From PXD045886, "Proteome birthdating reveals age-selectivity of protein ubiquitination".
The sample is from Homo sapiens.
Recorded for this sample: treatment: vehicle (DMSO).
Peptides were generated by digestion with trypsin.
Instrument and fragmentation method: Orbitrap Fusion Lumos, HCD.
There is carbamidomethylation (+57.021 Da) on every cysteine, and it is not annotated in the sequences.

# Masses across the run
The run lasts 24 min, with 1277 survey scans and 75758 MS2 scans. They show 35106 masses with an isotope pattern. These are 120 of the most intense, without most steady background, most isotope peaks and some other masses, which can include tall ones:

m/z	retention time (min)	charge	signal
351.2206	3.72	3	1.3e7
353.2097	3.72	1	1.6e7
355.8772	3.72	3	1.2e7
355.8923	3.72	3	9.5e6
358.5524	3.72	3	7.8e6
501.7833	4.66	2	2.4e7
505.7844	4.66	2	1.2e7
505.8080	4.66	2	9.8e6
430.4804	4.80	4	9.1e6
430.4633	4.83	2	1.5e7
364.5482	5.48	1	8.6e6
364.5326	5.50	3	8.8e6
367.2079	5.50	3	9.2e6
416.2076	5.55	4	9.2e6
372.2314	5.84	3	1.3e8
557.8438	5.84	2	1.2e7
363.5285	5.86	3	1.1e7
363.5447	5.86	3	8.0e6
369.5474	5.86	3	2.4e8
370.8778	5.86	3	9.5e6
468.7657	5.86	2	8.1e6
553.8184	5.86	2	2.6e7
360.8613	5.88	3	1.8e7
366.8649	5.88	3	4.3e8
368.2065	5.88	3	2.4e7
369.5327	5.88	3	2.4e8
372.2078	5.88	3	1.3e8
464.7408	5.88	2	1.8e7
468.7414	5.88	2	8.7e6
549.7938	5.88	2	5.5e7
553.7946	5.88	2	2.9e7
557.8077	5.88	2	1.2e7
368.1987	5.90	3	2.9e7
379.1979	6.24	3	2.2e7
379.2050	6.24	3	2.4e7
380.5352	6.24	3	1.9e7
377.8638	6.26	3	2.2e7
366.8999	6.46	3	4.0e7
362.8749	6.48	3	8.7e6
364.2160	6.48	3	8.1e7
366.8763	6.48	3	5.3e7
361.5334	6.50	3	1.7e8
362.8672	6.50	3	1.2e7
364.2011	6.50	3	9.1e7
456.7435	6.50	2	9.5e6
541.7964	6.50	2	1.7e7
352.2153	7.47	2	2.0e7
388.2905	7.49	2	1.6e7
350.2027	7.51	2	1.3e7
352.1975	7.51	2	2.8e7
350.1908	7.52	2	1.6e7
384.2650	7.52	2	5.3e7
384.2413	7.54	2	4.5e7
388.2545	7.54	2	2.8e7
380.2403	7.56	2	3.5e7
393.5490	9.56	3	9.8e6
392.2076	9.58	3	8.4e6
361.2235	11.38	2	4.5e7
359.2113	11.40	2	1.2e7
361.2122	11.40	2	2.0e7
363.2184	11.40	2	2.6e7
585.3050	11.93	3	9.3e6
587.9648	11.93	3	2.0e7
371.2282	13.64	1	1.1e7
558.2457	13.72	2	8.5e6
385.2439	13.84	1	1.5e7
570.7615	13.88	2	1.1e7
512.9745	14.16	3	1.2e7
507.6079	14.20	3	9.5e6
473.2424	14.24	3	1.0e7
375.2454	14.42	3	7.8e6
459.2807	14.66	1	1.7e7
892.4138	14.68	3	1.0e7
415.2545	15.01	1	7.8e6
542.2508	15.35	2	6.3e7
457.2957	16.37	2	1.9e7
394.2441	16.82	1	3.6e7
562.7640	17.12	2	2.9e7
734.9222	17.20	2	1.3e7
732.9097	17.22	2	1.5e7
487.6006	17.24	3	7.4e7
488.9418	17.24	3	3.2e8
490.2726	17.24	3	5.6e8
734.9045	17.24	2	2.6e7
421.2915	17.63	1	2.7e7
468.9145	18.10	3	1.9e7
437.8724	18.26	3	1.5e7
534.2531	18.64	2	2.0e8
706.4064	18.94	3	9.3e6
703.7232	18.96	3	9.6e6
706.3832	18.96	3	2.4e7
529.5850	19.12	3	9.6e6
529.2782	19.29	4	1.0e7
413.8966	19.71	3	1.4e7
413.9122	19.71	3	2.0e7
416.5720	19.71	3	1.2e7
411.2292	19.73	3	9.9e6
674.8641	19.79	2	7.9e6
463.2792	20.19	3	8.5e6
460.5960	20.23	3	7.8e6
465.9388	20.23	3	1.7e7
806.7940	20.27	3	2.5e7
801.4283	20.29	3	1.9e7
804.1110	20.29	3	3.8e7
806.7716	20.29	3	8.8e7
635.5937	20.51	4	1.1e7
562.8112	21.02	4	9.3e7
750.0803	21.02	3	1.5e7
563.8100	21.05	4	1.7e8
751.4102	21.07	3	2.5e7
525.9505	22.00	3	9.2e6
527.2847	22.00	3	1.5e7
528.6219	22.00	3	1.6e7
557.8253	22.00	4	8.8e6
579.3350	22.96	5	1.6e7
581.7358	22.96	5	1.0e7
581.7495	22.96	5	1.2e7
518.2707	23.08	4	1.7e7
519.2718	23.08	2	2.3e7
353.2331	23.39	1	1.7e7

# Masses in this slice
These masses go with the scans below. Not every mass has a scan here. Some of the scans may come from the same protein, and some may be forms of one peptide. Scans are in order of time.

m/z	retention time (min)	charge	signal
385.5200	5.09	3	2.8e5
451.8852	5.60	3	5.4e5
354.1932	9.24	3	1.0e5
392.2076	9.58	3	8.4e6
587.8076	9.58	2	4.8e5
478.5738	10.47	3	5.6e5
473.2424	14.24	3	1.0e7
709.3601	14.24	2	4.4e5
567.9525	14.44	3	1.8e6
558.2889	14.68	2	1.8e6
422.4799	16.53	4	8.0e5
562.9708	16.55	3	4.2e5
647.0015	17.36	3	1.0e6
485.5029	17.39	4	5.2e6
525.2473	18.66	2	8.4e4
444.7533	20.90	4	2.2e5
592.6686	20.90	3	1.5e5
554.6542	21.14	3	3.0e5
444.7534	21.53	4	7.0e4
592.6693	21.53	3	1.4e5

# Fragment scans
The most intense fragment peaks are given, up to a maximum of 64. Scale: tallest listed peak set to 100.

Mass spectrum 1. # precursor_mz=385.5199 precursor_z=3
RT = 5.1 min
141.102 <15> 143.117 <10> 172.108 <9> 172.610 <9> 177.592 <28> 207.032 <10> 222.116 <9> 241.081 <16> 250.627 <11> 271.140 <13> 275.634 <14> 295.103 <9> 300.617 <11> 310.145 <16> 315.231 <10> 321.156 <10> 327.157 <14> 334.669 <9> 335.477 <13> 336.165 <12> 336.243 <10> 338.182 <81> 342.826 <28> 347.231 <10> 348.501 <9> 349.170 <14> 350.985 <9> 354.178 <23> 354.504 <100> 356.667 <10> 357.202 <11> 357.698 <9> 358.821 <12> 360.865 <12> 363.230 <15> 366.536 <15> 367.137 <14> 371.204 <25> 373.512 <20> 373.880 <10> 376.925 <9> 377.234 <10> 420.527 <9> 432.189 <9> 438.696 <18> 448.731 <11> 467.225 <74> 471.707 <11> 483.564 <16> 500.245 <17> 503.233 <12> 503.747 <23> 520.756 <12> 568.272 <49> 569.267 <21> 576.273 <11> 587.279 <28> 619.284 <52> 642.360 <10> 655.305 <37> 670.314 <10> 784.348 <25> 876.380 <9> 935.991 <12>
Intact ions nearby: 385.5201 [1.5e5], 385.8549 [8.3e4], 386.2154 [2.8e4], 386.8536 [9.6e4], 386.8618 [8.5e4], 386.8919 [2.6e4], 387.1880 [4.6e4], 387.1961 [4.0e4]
First choice: K(gg)QESTEYR
Conf.: 99%
Could also be: -
Fragment assignments: 338.182 [y2+ +YR], 467.225 [y3+ +E], 568.272 [y4+ +T], 655.305 [y5+ +S], 784.348 [y6+ +E], 371.204 [b2+ +K(gg)Q], 500.245 [b3+ +E], 250.627 [b3++], 587.279 [b4+ +S], 321.156 [y2-NH3+], 275.634 [y4-H2O++], 354.178 [b2-NH3+], 177.592 [b2-NH3++], 569.267 [b4-H2O+], 670.314 [b5-H2O+]

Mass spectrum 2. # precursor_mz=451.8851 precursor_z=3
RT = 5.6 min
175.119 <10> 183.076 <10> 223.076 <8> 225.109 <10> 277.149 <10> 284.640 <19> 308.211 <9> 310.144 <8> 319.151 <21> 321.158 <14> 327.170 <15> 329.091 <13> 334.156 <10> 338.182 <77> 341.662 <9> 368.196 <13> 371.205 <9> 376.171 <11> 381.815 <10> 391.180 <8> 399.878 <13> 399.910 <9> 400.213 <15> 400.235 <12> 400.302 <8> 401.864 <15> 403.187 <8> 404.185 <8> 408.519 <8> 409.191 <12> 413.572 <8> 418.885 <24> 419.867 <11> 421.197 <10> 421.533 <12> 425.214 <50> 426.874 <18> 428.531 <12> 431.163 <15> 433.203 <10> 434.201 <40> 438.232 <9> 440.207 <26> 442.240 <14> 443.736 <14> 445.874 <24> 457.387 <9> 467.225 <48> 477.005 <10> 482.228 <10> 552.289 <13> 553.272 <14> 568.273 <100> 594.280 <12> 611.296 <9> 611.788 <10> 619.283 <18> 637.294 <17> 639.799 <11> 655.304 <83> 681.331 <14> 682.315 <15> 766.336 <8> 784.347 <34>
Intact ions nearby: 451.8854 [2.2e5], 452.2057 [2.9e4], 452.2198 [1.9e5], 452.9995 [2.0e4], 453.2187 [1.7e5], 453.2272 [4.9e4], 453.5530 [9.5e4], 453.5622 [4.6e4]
Compared with scan 1, this peptide measures about 199.10 Da heavier. Recurring here: scan 1's y2+, y3+, y4+, y5+ and y6+.
First choice: QAK(gg)QESTEYR
Conf.: 99%
Could also be: -
Fragment assignments: 175.119 [y1+ +R], 338.182 [y2+ +Y], 467.225 [y3+ +E], 568.273 [y4+ +T], 284.640 [y4++], 655.304 [y5+ +S], 784.347 [y6+ +E], 442.240 [b3+ +QAK(gg)], 321.158 [y2-NH3+], 225.109 [y3-H2O++], 637.294 [y5-H2O+], 319.151 [y5-H2O++], 766.336 [y6-H2O+], 183.076 [b2-NH3+], 425.214 [b3-NH3+], 552.289 [b4-H2O+], 553.272 [b4-NH3+], 681.331 [b5-H2O+], 682.315 [b5-NH3+], 341.662 [b5-NH3++], 371.205 [internal K(gg)Q]

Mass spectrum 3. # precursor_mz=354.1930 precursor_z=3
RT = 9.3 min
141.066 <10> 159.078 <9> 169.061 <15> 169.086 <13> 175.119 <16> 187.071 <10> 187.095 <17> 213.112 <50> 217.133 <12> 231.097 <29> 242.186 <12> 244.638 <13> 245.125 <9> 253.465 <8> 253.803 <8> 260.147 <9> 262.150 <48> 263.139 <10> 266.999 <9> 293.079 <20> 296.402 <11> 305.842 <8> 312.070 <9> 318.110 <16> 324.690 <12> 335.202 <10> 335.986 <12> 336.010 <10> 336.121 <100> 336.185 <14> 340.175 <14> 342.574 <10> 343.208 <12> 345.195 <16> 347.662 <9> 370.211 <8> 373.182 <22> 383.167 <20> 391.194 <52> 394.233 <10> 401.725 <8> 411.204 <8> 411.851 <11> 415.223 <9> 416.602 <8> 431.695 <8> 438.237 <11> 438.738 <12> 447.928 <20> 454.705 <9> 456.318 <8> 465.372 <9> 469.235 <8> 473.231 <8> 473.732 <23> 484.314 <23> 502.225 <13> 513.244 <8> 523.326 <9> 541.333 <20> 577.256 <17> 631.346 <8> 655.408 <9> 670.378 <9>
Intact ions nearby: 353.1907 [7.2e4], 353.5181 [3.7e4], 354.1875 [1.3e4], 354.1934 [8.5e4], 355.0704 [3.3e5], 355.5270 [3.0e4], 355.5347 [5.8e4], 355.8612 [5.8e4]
First choice: KLLEGEESR
Conf.: 99%
Could also be: -
Fragment assignments: 175.119 [y1+ +R], 262.150 [y2+ +S], 391.194 [y3+ +E], 577.256 [y5+ +GE], 242.186 [b2+ +KL], 484.314 [b4+ +LE], 541.333 [b5+ +G], 670.378 [b6+ +E], 245.125 [y2-NH3+], 373.182 [y3-H2O+], 187.095 [y3-H2O++], 502.225 [y4-H2O+], 523.326 [b5-H2O+], 456.318 [a4+]

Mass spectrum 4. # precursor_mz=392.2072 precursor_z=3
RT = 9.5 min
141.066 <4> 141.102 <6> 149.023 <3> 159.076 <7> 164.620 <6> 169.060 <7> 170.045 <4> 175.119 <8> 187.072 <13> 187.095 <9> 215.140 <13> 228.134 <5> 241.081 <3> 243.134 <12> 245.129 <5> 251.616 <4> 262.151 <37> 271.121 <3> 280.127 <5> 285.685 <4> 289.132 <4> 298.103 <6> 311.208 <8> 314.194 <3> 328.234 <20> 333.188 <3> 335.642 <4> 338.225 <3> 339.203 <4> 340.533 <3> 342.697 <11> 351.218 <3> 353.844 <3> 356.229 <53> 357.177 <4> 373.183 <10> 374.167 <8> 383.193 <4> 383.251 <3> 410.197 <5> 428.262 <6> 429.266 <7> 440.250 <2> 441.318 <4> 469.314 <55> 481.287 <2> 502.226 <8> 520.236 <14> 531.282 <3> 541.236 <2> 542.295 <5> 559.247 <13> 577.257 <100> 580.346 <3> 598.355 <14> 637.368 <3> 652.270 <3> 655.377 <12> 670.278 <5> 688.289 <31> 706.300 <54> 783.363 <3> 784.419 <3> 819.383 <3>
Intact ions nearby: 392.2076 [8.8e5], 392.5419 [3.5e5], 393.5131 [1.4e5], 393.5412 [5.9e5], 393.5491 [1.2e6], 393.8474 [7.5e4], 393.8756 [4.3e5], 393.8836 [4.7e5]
Compared with scan 3, the neutral mass is about 114.04 Da heavier. Shared peaks include that scan's y1+, y2+ and y5+. Shifted by that mass: scan 3's b2+ to 356.229, b4+ to 598.355, b5+ to 655.377, b6+ to 784.419.
First choice: K(gg)LLEGEESR
Conf.: 99%
Could also be: -
Fragment assignments: 175.119 [y1+ +R], 262.151 [y2+ +S], 520.236 [y4+ +EE], 577.257 [y5+ +G], 289.132 [y5++], 706.300 [y6+ +E], 819.383 [y7+ +L], 410.197 [y7++], 356.229 [b2+ +K(gg)L], 469.314 [b3+ +L], 598.355 [b4+ +E], 655.377 [b5+ +G], 784.419 [b6+ +E], 373.183 [y3-H2O+], 374.167 [y3-NH3+], 187.095 [y3-H2O++], 502.226 [y4-H2O+], 251.616 [y4-H2O++], 559.247 [y5-H2O+], 280.127 [y5-H2O++], 688.289 [y6-H2O+], 339.203 [b2-NH3+], 580.346 [b4-H2O+], 637.368 [b5-H2O+], 328.234 [a2+], 441.318 [a3+], 159.076 [internal EG-CO], 169.060 [internal EG-H2O], 187.072 [internal EG], 215.140 [internal LE-CO], 243.134 [internal LE]

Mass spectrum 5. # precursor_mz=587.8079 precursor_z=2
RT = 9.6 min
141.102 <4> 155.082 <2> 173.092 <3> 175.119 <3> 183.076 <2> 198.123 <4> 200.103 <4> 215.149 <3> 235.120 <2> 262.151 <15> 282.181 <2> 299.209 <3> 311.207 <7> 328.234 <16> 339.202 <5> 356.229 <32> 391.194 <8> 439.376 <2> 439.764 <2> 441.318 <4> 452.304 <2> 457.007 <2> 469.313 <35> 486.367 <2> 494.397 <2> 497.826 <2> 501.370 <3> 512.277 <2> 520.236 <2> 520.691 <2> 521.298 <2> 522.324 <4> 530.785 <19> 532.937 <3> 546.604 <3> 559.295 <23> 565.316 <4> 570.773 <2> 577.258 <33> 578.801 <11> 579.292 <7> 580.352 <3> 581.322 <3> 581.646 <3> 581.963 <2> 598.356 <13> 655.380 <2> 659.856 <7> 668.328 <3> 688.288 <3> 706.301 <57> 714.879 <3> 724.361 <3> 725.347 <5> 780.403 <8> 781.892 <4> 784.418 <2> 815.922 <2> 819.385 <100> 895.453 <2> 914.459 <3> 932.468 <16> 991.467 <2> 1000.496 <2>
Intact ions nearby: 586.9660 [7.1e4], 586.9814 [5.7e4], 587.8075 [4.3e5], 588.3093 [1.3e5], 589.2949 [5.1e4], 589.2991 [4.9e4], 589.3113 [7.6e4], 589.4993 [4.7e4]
The same neutral mass as scan 4, in a different charge state and at about the same time. Recurring here: scan 4's b5+, b6+, y1+, y2+, y4+, y5+, y6+ and y7+.
First choice: K(gg)LLEGEESR
Conf.: 99%
Could also be: -
Fragment assignments: 175.119 [y1+ +R], 262.151 [y2+ +S], 391.194 [y3+ +E], 520.236 [y4+ +E], 577.258 [y5+ +G], 706.301 [y6+ +E], 819.385 [y7+ +L], 932.468 [y8+ +L], 356.229 [b2+ +K(gg)L], 469.313 [b3+ +L], 598.356 [b4+ +E], 655.380 [b5+ +G], 784.418 [b6+ +E], 1000.496 [b8+ +ES], 688.288 [y6-H2O+], 914.459 [y8-H2O+], 339.202 [b2-NH3+], 895.453 [b7-H2O+], 215.149 [a1+], 328.234 [a2+], 441.318 [a3+], 578.801 [parent-H2O++], 579.292 [parent-NH3++]

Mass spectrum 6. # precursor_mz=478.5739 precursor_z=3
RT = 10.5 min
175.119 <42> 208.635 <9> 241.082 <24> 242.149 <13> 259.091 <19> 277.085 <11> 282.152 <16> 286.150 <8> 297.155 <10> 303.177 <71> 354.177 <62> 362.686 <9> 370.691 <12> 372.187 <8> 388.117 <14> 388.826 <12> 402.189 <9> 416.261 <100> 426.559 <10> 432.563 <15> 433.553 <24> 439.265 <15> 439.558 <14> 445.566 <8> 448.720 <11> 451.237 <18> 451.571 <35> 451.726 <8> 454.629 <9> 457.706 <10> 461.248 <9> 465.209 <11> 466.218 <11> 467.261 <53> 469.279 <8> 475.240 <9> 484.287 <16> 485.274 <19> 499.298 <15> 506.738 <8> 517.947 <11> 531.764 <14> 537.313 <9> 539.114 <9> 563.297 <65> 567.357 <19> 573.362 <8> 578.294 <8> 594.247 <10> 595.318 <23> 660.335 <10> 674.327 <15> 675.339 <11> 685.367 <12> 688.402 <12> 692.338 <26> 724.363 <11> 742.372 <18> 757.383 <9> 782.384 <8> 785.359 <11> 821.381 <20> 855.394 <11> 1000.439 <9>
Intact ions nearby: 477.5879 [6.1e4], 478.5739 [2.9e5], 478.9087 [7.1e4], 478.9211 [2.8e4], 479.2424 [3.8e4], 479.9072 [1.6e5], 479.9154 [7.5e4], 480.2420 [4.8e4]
First choice: EK(gg)LQEEM(ox)LQR
Conf.: 99%
Could also be: -
Fragment assignments: 175.119 [y1+ +R], 303.177 [y2+ +Q], 416.261 [y3+ +L], 208.635 [y3++], 563.297 [y4+ +M(ox)], 282.152 [y4++], 692.338 [y5+ +E], 821.381 [y6+ +E], 531.764 [y8++ +LQ], 372.187 [b2+ +EK(gg)], 485.274 [b3+ +L], 742.372 [b5+ +QE], 286.150 [y2-NH3+], 499.298 [y4-CH4SO+], 674.327 [y5-H2O+], 757.383 [y6-CH4SO+], 402.189 [y6-H2O++], 466.218 [y7-H2O++], 354.177 [b2-H2O+], 467.261 [b3-H2O+], 595.318 [b4-H2O+], 724.363 [b5-H2O+], 362.686 [b5-H2O++], 1000.439 [b7-H2O+], 241.082 [internal EE-H2O], 242.149 [internal LQ], 259.091 [internal EE], 277.085 [internal EM(ox)], 484.287 [internal K(gg)LQ]

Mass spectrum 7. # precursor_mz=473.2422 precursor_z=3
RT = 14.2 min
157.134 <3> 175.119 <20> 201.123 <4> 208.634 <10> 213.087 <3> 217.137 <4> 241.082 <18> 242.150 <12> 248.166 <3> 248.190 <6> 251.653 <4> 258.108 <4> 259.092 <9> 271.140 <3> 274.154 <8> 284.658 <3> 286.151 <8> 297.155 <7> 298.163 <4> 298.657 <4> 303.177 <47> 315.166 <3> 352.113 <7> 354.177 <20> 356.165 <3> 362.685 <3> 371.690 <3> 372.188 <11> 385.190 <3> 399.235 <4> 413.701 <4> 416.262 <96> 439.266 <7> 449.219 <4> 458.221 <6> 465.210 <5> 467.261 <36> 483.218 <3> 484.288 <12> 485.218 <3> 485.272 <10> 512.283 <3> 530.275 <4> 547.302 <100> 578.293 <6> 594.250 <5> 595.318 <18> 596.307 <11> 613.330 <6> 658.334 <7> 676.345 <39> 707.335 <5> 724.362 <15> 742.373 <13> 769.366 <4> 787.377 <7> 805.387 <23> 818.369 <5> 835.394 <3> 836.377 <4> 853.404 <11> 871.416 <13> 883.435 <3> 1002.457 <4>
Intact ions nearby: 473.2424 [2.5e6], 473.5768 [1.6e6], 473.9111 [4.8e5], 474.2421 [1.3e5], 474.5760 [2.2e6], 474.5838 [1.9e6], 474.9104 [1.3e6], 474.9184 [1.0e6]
Against scan 6, the neutral mass is about 16.00 Da lighter. Shared peaks include that scan's b2+, b3+, b5+, y1+, y2+, y3+ and y3++. Moved by the same mass, divided by the ion's charge: scan 6's y4+ to 547.302, y4++ to 274.154, y5+ to 676.345, y6+ to 805.387.
First choice: EK(gg)LQEEMLQR
Conf.: 99%
Could also be: -
Fragment assignments: 175.119 [y1+ +R], 303.177 [y2+ +Q], 416.262 [y3+ +L], 208.634 [y3++], 547.302 [y4+ +M], 274.154 [y4++], 676.345 [y5+ +E], 805.387 [y6+ +E], 372.188 [b2+ +EK(gg)], 485.272 [b3+ +L], 613.330 [b4+ +Q], 742.373 [b5+ +E], 371.690 [b5++], 871.416 [b6+ +E], 1002.457 [b7+ +M], 286.151 [y2-NH3+], 399.235 [y3-NH3+], 530.275 [y4-NH3+], 658.334 [y5-H2O+], 787.377 [y6-H2O+], 458.221 [y7-H2O++], 354.177 [b2-H2O+], 467.261 [b3-H2O+], 595.318 [b4-H2O+], 596.307 [b4-NH3+], 298.163 [b4-H2O++], 298.657 [b4-NH3++], 724.362 [b5-H2O+], 362.685 [b5-H2O++], 853.404 [b6-H2O+], 241.082 [internal EE-H2O], 242.150 [internal LQ], 258.108 [internal QE], 259.092 [internal EE], 484.288 [internal K(gg)LQ]

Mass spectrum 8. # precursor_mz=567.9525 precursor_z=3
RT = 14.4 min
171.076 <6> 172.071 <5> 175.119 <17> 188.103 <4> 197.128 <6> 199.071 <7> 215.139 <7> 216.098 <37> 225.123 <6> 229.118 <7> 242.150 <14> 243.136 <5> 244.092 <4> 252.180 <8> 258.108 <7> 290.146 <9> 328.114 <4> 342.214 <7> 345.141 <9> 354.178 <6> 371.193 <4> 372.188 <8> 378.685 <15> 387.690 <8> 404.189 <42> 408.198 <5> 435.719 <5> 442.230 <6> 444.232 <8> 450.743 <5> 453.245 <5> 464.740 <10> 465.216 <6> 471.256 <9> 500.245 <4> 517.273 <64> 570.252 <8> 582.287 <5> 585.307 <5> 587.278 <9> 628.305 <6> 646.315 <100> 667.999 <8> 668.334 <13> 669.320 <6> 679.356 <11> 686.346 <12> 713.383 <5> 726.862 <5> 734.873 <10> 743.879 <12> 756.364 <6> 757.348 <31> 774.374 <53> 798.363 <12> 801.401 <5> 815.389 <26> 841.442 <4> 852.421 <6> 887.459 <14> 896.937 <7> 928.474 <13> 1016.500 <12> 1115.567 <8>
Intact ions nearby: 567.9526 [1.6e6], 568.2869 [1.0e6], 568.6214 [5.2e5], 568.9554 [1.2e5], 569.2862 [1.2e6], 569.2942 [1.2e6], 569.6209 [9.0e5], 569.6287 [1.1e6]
First choice: TNEK(gg)VELQELNDR
Conf.: 99%
Could also be: -
Fragment assignments: 175.119 [y1+ +R], 290.146 [y2+ +D], 404.189 [y3+ +N], 517.273 [y4+ +L], 646.315 [y5+ +E], 774.374 [y6+ +Q], 387.690 [y6++], 887.459 [y7+ +L], 444.232 [y7++], 1016.500 [y8+ +E], 1115.567 [y9+ +V], 679.356 [y10++ +K(gg)], 743.879 [y11++ +E], 216.098 [b2+ +TN], 345.141 [b3+ +E], 587.278 [b4+ +K(gg)], 686.346 [b5+ +V], 815.389 [b6+ +E], 408.198 [b6++], 928.474 [b7+ +L], 464.740 [b7++], 500.245 [y4-NH3+], 628.305 [y5-H2O+], 756.364 [y6-H2O+], 757.348 [y6-NH3+], 378.685 [y6-H2O++], 435.719 [y7-NH3++], 734.873 [y11-H2O++], 199.071 [b2-NH3+], 328.114 [b3-NH3+], 570.252 [b4-NH3+], 668.334 [b5-H2O+], 669.320 [b5-NH3+], 798.363 [b6-NH3+], 188.103 [a2+], 229.118 [internal VE], 242.150 [internal LQ], 244.092 [internal NE], 258.108 [internal QE], 342.214 [internal K(gg)V], 354.178 [internal EK(gg)-H2O], 371.193 [internal ELQ], 372.188 [internal EK(gg)], 453.245 [internal EK(gg)V-H2O], 471.256 [internal EK(gg)V]

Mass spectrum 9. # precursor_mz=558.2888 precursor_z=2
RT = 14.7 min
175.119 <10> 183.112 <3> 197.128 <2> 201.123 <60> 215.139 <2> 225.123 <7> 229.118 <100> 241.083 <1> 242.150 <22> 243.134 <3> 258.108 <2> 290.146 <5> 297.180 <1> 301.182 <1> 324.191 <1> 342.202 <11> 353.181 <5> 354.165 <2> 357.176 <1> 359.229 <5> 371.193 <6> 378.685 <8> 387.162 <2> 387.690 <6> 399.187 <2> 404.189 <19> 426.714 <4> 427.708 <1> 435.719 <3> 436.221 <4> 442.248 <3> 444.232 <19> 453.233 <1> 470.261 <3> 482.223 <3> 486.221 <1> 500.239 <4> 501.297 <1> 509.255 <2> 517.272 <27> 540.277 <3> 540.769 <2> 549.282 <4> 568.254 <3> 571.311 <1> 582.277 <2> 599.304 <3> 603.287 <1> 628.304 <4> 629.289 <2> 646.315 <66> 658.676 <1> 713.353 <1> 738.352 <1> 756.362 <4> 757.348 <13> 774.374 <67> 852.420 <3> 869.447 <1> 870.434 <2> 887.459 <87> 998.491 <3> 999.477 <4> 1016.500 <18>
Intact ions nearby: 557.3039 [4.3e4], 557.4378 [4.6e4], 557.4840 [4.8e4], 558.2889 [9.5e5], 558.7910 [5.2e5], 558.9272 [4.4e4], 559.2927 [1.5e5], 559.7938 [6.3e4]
Relative to scan 8, this peptide measures about 586.27 Da lighter. Shared peaks include that scan's y3+, y4+, y5+, y6+, y6++, y7+, y7++ and y8+. Moved by the same mass: that scan's b6+ to 229.118 (b2+ here), b7+ to 342.202 (b3+ here).
First choice: VELQELNDR
Conf.: 99%
Could also be: -
Fragment assignments: 175.119 [y1+ +R], 290.146 [y2+ +D], 404.189 [y3+ +N], 517.272 [y4+ +L], 646.315 [y5+ +E], 774.374 [y6+ +Q], 387.690 [y6++], 887.459 [y7+ +L], 444.232 [y7++], 1016.500 [y8+ +E], 229.118 [b2+ +VE], 342.202 [b3+ +L], 470.261 [b4+ +Q], 599.304 [b5+ +E], 387.162 [y3-NH3+], 628.304 [y5-H2O+], 629.289 [y5-NH3+], 756.362 [y6-H2O+], 757.348 [y6-NH3+], 378.685 [y6-H2O++], 869.447 [y7-H2O+], 870.434 [y7-NH3+], 435.719 [y7-NH3++], 998.491 [y8-H2O+], 999.477 [y8-NH3+], 324.191 [b3-H2O+], 453.233 [b4-NH3+], 582.277 [b5-NH3+], 201.123 [a2+], 571.311 [a5+], 549.282 [parent-H2O++], 215.139 [internal EL-CO], 225.123 [internal EL-H2O], 242.150 [internal LQ], 243.134 [internal EL], 258.108 [internal QE], 353.181 [internal ELQ-H2O], 357.176 [internal ELN], 371.193 [internal ELQ], 500.239 [internal ELQE]

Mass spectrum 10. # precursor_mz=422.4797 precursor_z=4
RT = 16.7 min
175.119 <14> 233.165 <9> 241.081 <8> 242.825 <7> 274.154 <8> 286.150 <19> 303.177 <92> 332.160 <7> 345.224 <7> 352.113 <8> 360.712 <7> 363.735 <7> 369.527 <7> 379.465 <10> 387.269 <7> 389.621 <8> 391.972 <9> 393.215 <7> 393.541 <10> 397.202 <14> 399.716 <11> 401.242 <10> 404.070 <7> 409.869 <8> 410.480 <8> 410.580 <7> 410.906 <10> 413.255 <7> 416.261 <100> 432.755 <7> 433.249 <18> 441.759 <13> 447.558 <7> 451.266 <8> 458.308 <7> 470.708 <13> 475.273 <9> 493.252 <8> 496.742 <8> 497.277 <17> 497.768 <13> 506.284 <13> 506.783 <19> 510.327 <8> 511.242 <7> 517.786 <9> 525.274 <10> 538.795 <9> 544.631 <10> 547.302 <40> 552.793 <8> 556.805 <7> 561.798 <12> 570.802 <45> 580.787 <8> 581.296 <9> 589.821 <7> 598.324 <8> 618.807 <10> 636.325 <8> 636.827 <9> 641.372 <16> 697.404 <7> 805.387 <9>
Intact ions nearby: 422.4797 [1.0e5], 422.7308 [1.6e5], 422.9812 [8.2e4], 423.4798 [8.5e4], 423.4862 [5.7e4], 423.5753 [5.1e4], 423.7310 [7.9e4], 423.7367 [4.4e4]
Compared with scan 7, this peptide measures about 269.18 Da heavier. The peaks in common include scan 7's y1+, y2+, y3+, y4+, y4++ and y6+. Moved by the same mass, divided by the ion's charge: that scan's b2+ to 641.372 (b4+ here), b5++ to 506.284 (b7++ here).
First choice: LREK(gg)LQEEMLQR
Conf.: 99%
Could also be: -
Fragment assignments: 175.119 [y1+ +R], 303.177 [y2+ +Q], 416.261 [y3+ +L], 547.302 [y4+ +M], 274.154 [y4++], 805.387 [y6+ +EE], 525.274 [y11+++], 641.372 [b4+], 441.759 [b6++ +LQ], 506.284 [b7++ +E], 570.802 [b8++ +E], 636.325 [b9++ +M], 286.150 [y2-NH3+], 432.755 [b6-H2O++], 433.249 [b6-NH3++], 497.277 [b7-H2O++], 497.768 [b7-NH3++], 561.798 [b8-H2O++], 636.827 [b9++ M+1]

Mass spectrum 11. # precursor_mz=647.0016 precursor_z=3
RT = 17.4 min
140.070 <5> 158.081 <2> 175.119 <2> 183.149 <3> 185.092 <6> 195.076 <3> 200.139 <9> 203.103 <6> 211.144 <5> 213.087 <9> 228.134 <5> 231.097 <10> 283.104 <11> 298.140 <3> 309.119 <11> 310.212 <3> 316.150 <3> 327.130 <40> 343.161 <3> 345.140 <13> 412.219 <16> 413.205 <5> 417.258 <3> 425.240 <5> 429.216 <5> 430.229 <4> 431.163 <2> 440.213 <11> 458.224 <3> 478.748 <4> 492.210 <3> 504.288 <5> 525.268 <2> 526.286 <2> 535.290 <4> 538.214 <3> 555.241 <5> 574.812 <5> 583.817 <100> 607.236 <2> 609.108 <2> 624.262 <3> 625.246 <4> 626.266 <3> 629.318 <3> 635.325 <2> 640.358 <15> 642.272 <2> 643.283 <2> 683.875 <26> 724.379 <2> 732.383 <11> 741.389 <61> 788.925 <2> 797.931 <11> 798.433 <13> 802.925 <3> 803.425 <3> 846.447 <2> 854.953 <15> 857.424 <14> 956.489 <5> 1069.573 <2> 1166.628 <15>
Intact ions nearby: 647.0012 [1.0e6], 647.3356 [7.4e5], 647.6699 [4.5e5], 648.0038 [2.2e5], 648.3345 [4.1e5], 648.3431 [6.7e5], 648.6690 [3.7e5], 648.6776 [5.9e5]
First choice: ETNLDSLPLVDTHSK(gg)R
Conf.: 99%
Could also be: -
Fragment assignments: 175.119 [y1+ +R], 417.258 [y2+ +K(gg)], 504.288 [y3+ +S], 857.424 [y6+ +DTH], 429.216 [y6++], 956.489 [y7+ +V], 478.748 [y7++], 1069.573 [y8+ +L], 535.290 [y8++], 1166.628 [y9+ +P], 583.817 [y9++], 640.358 [y10++ +L], 683.875 [y11++ +S], 741.389 [y12++ +D], 797.931 [y13++ +L], 854.953 [y14++ +N], 231.097 [b2+ +ET], 345.140 [b3+ +N], 458.224 [b4+ +L], 724.379 [y5-H2O+], 526.286 [y8-H2O++], 574.812 [y9-H2O++], 732.383 [y12-H2O++], 788.925 [y13-H2O++], 846.447 [y14-NH3++], 213.087 [b2-H2O+], 327.130 [b3-H2O+], 440.213 [b4-H2O+], 555.241 [b5-H2O+], 642.272 [b6-H2O+], 203.103 [a2+], 430.229 [a4+], 183.149 [internal LP-CO], 200.139 [internal NL-CO], 211.144 [internal LP], 228.134 [internal NL], 298.140 [internal LDS-H2O], 310.212 [internal PLV], 316.150 [internal LDS], 343.161 [internal NLD], 413.205 [internal DSLP], 425.240 [internal PLVD], 798.433 [y13++ M+1]

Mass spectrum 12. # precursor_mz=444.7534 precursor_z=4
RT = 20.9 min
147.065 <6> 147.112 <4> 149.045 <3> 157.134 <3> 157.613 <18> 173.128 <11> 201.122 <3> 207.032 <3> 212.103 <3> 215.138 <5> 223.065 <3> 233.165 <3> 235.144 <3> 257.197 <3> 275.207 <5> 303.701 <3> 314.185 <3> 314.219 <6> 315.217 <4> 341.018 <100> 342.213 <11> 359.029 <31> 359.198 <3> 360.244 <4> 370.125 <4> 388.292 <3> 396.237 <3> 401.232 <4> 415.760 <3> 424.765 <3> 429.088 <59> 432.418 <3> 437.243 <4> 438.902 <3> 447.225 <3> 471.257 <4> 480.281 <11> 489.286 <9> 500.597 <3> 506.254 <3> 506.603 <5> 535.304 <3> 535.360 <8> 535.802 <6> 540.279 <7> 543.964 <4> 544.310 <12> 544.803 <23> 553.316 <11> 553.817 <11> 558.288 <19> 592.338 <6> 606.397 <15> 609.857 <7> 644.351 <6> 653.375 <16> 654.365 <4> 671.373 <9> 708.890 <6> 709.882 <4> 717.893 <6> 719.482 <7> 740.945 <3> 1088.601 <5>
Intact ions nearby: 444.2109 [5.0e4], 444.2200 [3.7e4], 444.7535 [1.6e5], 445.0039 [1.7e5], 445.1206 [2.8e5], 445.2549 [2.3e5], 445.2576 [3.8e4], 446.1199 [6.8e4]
First choice: K(gg)VESLQEEIAFLKK
Conf.: 99%
Could also be: -
Fragment assignments: 147.112 [y1+ +K], 275.207 [y2+ +K], 388.292 [y3+ +L], 535.360 [y4+ +F], 606.397 [y5+ +A], 303.701 [y5++], 719.482 [y6+ +I], 360.244 [y6++], 424.765 [y7++ +E], 489.286 [y8++ +E], 553.316 [y9++ +Q], 609.857 [y10++ +L], 653.375 [y11++ +S], 717.893 [y12++ +E], 342.213 [b2+ +K(gg)V], 471.257 [b3+ +E], 558.288 [b4+ +S], 671.373 [b5+ +L], 543.964 [b13+++], 257.197 [y2-H2O+], 415.760 [y7-H2O++], 480.281 [y8-H2O++], 1088.601 [y9-NH3+], 544.310 [y9-H2O++], 544.803 [y9-NH3++], 708.890 [y12-H2O++], 540.279 [b4-H2O+], 314.219 [a2+], 553.817 [y9++ M+1]

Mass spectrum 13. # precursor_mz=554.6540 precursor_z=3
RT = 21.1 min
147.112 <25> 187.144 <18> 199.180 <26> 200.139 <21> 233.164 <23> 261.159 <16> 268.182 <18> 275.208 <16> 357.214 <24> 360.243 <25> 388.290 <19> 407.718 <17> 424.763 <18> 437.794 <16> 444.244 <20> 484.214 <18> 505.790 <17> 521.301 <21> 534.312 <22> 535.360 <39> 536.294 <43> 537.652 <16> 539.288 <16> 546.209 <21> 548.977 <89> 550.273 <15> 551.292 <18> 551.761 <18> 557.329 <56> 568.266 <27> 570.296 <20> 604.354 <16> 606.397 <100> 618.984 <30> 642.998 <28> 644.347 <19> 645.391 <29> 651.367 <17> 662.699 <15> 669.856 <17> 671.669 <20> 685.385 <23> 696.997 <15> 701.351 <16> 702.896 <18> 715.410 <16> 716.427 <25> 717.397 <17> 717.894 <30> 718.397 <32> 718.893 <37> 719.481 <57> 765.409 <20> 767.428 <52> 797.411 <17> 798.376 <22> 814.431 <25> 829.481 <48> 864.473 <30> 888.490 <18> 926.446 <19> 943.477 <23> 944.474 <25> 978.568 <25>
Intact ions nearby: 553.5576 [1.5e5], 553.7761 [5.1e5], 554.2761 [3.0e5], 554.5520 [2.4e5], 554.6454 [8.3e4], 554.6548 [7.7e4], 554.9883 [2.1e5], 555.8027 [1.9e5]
Relative to scan 12, the neutral mass is about 114.04 Da lighter. Shared peaks include scan 12's y2+, y3+, y4+, y5+, y6+, y6++, y7++ and y12++. Shifted by that mass: that scan's b3+ to 357.214, b4+ to 444.244, b5+ to 557.329.
First choice: KVESLQEEIAFLKK
Conf.: 99%
Could also be: -
Fragment assignments: 147.112 [y1+ +K], 275.208 [y2+ +K], 388.290 [y3+ +L], 535.360 [y4+ +F], 268.182 [y4++], 606.397 [y5+ +A], 719.481 [y6+ +I], 360.243 [y6++], 424.763 [y7++ +E], 717.894 [y12++], 767.428 [y13++ +V], 357.214 [b3+ +KVE], 444.244 [b4+ +S], 557.329 [b5+ +L], 685.385 [b6+ +Q], 814.431 [b7+ +E], 407.718 [b7++], 943.477 [b8+ +E], 797.411 [b7-NH3+], 926.446 [b8-NH3+], 548.977 [parent-NH3+++], 233.164 [internal FL-CO], 261.159 [internal FL], 718.397 [y12++ M+1], 718.893 [y12++ M+2], 944.474 [b8+ M+1]

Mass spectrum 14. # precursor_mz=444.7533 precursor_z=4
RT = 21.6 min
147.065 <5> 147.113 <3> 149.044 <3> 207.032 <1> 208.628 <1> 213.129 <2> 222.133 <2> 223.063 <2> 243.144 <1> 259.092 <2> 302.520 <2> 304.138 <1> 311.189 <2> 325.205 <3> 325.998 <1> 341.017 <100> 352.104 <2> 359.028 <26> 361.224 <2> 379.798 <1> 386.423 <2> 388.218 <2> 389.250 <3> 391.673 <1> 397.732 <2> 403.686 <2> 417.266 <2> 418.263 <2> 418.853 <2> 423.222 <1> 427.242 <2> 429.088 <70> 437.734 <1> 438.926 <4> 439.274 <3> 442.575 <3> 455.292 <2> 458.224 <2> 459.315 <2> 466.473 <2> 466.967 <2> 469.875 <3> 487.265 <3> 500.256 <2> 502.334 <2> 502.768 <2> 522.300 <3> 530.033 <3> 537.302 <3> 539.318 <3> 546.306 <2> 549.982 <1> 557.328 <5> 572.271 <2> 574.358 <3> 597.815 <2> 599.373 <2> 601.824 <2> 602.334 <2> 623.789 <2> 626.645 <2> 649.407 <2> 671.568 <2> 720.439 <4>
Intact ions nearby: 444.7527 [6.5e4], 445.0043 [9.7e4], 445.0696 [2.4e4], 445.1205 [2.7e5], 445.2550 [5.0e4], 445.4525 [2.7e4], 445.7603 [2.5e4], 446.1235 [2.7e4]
Against scan 13, this peptide measures about 114.04 Da heavier. Recurring here: scan 13's b5+ and y1+. Moved by the same mass, divided by the ion's charge: that scan's y2+ to 389.250, y3+ to 502.334, y4+ to 649.407, y4++ to 325.205, y5+ to 720.439.
First choice: KVESLQEEIAFLK(gg)K
Conf.: 60%
Could also be: KVESLQEEIAFLKK(gg) (prob. 30%)
The fragments leave the site open.
Fragment assignments for the leading candidate: 147.113 [y1+ +K], 389.250 [y2+ +K(gg)], 502.334 [y3+ +L], 649.407 [y4+ +F], 325.205 [y4++], 720.439 [y5+ +A], 417.266 [y6++ +I], 546.306 [y8++ +EE], 557.328 [b5+], 537.302 [y8-H2O++], 601.824 [y9-NH3++], 539.318 [b5-H2O+]

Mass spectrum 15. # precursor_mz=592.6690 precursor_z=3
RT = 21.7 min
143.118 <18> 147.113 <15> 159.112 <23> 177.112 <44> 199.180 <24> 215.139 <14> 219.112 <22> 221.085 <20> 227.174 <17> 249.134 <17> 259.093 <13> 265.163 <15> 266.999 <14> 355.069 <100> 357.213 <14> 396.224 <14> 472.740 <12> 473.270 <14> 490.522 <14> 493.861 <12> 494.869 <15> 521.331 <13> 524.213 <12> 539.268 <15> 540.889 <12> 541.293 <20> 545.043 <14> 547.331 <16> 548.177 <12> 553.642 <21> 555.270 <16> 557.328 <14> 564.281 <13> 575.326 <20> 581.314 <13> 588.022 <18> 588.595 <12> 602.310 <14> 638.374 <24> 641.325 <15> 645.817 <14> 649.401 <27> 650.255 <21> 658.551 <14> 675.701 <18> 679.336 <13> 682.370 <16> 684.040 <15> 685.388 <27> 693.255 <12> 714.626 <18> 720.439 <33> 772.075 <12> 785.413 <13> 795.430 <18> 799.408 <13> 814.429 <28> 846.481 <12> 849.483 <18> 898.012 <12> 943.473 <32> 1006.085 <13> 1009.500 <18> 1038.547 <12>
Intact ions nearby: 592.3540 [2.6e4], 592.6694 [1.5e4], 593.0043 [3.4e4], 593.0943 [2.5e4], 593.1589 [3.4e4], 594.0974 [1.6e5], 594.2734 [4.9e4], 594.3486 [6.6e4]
Compared with scan 13, the neutral mass is about 114.05 Da heavier. The peaks in common include that scan's b3+, b5+, b6+, b7+, b8+ and y1+. Shifted by that mass: that scan's y4+ to 649.401, y5+ to 720.439.
First choice: KVESLQEEIAFLK(gg)K
Conf.: 95%
Could also be: -
Fragment assignments: 147.113 [y1+ +K], 649.401 [y4+ +FLK(gg)], 720.439 [y5+ +A], 357.213 [b3+ +KVE], 557.328 [b5+ +SL], 685.388 [b6+ +Q], 814.429 [b7+ +E], 943.473 [b8+ +E], 473.270 [y7-NH3++], 1038.547 [b9-H2O+]

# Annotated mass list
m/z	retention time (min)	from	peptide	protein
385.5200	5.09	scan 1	K(gg)QESTEYR	VIM
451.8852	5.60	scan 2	QAK(gg)QESTEYR	VIM
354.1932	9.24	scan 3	KLLEGEESR	VIM (or a close relative)
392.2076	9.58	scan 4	K(gg)LLEGEESR	VIM (or a close relative)
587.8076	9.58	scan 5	K(gg)LLEGEESR	VIM (or a close relative)
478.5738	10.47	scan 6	EK(gg)LQEEM(ox)LQR	VIM
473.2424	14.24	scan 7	EK(gg)LQEEMLQR	VIM
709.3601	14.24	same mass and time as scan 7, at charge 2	EK(gg)LQEEMLQR	VIM
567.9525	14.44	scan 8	TNEK(gg)VELQELNDR	VIM (or a close relative)
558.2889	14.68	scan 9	VELQELNDR	VIM (or a close relative)
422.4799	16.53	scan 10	LREK(gg)LQEEMLQR	VIM
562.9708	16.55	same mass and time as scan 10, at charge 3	LREK(gg)LQEEMLQR	VIM
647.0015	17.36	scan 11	ETNLDSLPLVDTHSK(gg)R	VIM
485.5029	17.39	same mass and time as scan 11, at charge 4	ETNLDSLPLVDTHSK(gg)R	VIM
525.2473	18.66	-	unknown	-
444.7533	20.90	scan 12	K(gg)VESLQEEIAFLKK	VIM
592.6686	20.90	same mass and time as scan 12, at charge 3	K(gg)VESLQEEIAFLKK	VIM
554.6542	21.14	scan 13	KVESLQEEIAFLKK	VIM
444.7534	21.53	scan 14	KVESLQEEIAFLK(gg)K (site uncertain)	VIM
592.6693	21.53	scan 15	KVESLQEEIAFLK(gg)K	VIM

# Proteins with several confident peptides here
- Scans 1, 2, 3, 4, 5, 6, 7, 8, 9, 10, 11, 12, 13, 14 and 15: 9 peptides of Vimentin (VIM, P08670). These scans cover residues 101-113, 185-196, 223-236, 311-320, 402-410 and 425-440 of its 466 residues. 3 of the peptides could also come from a close relative.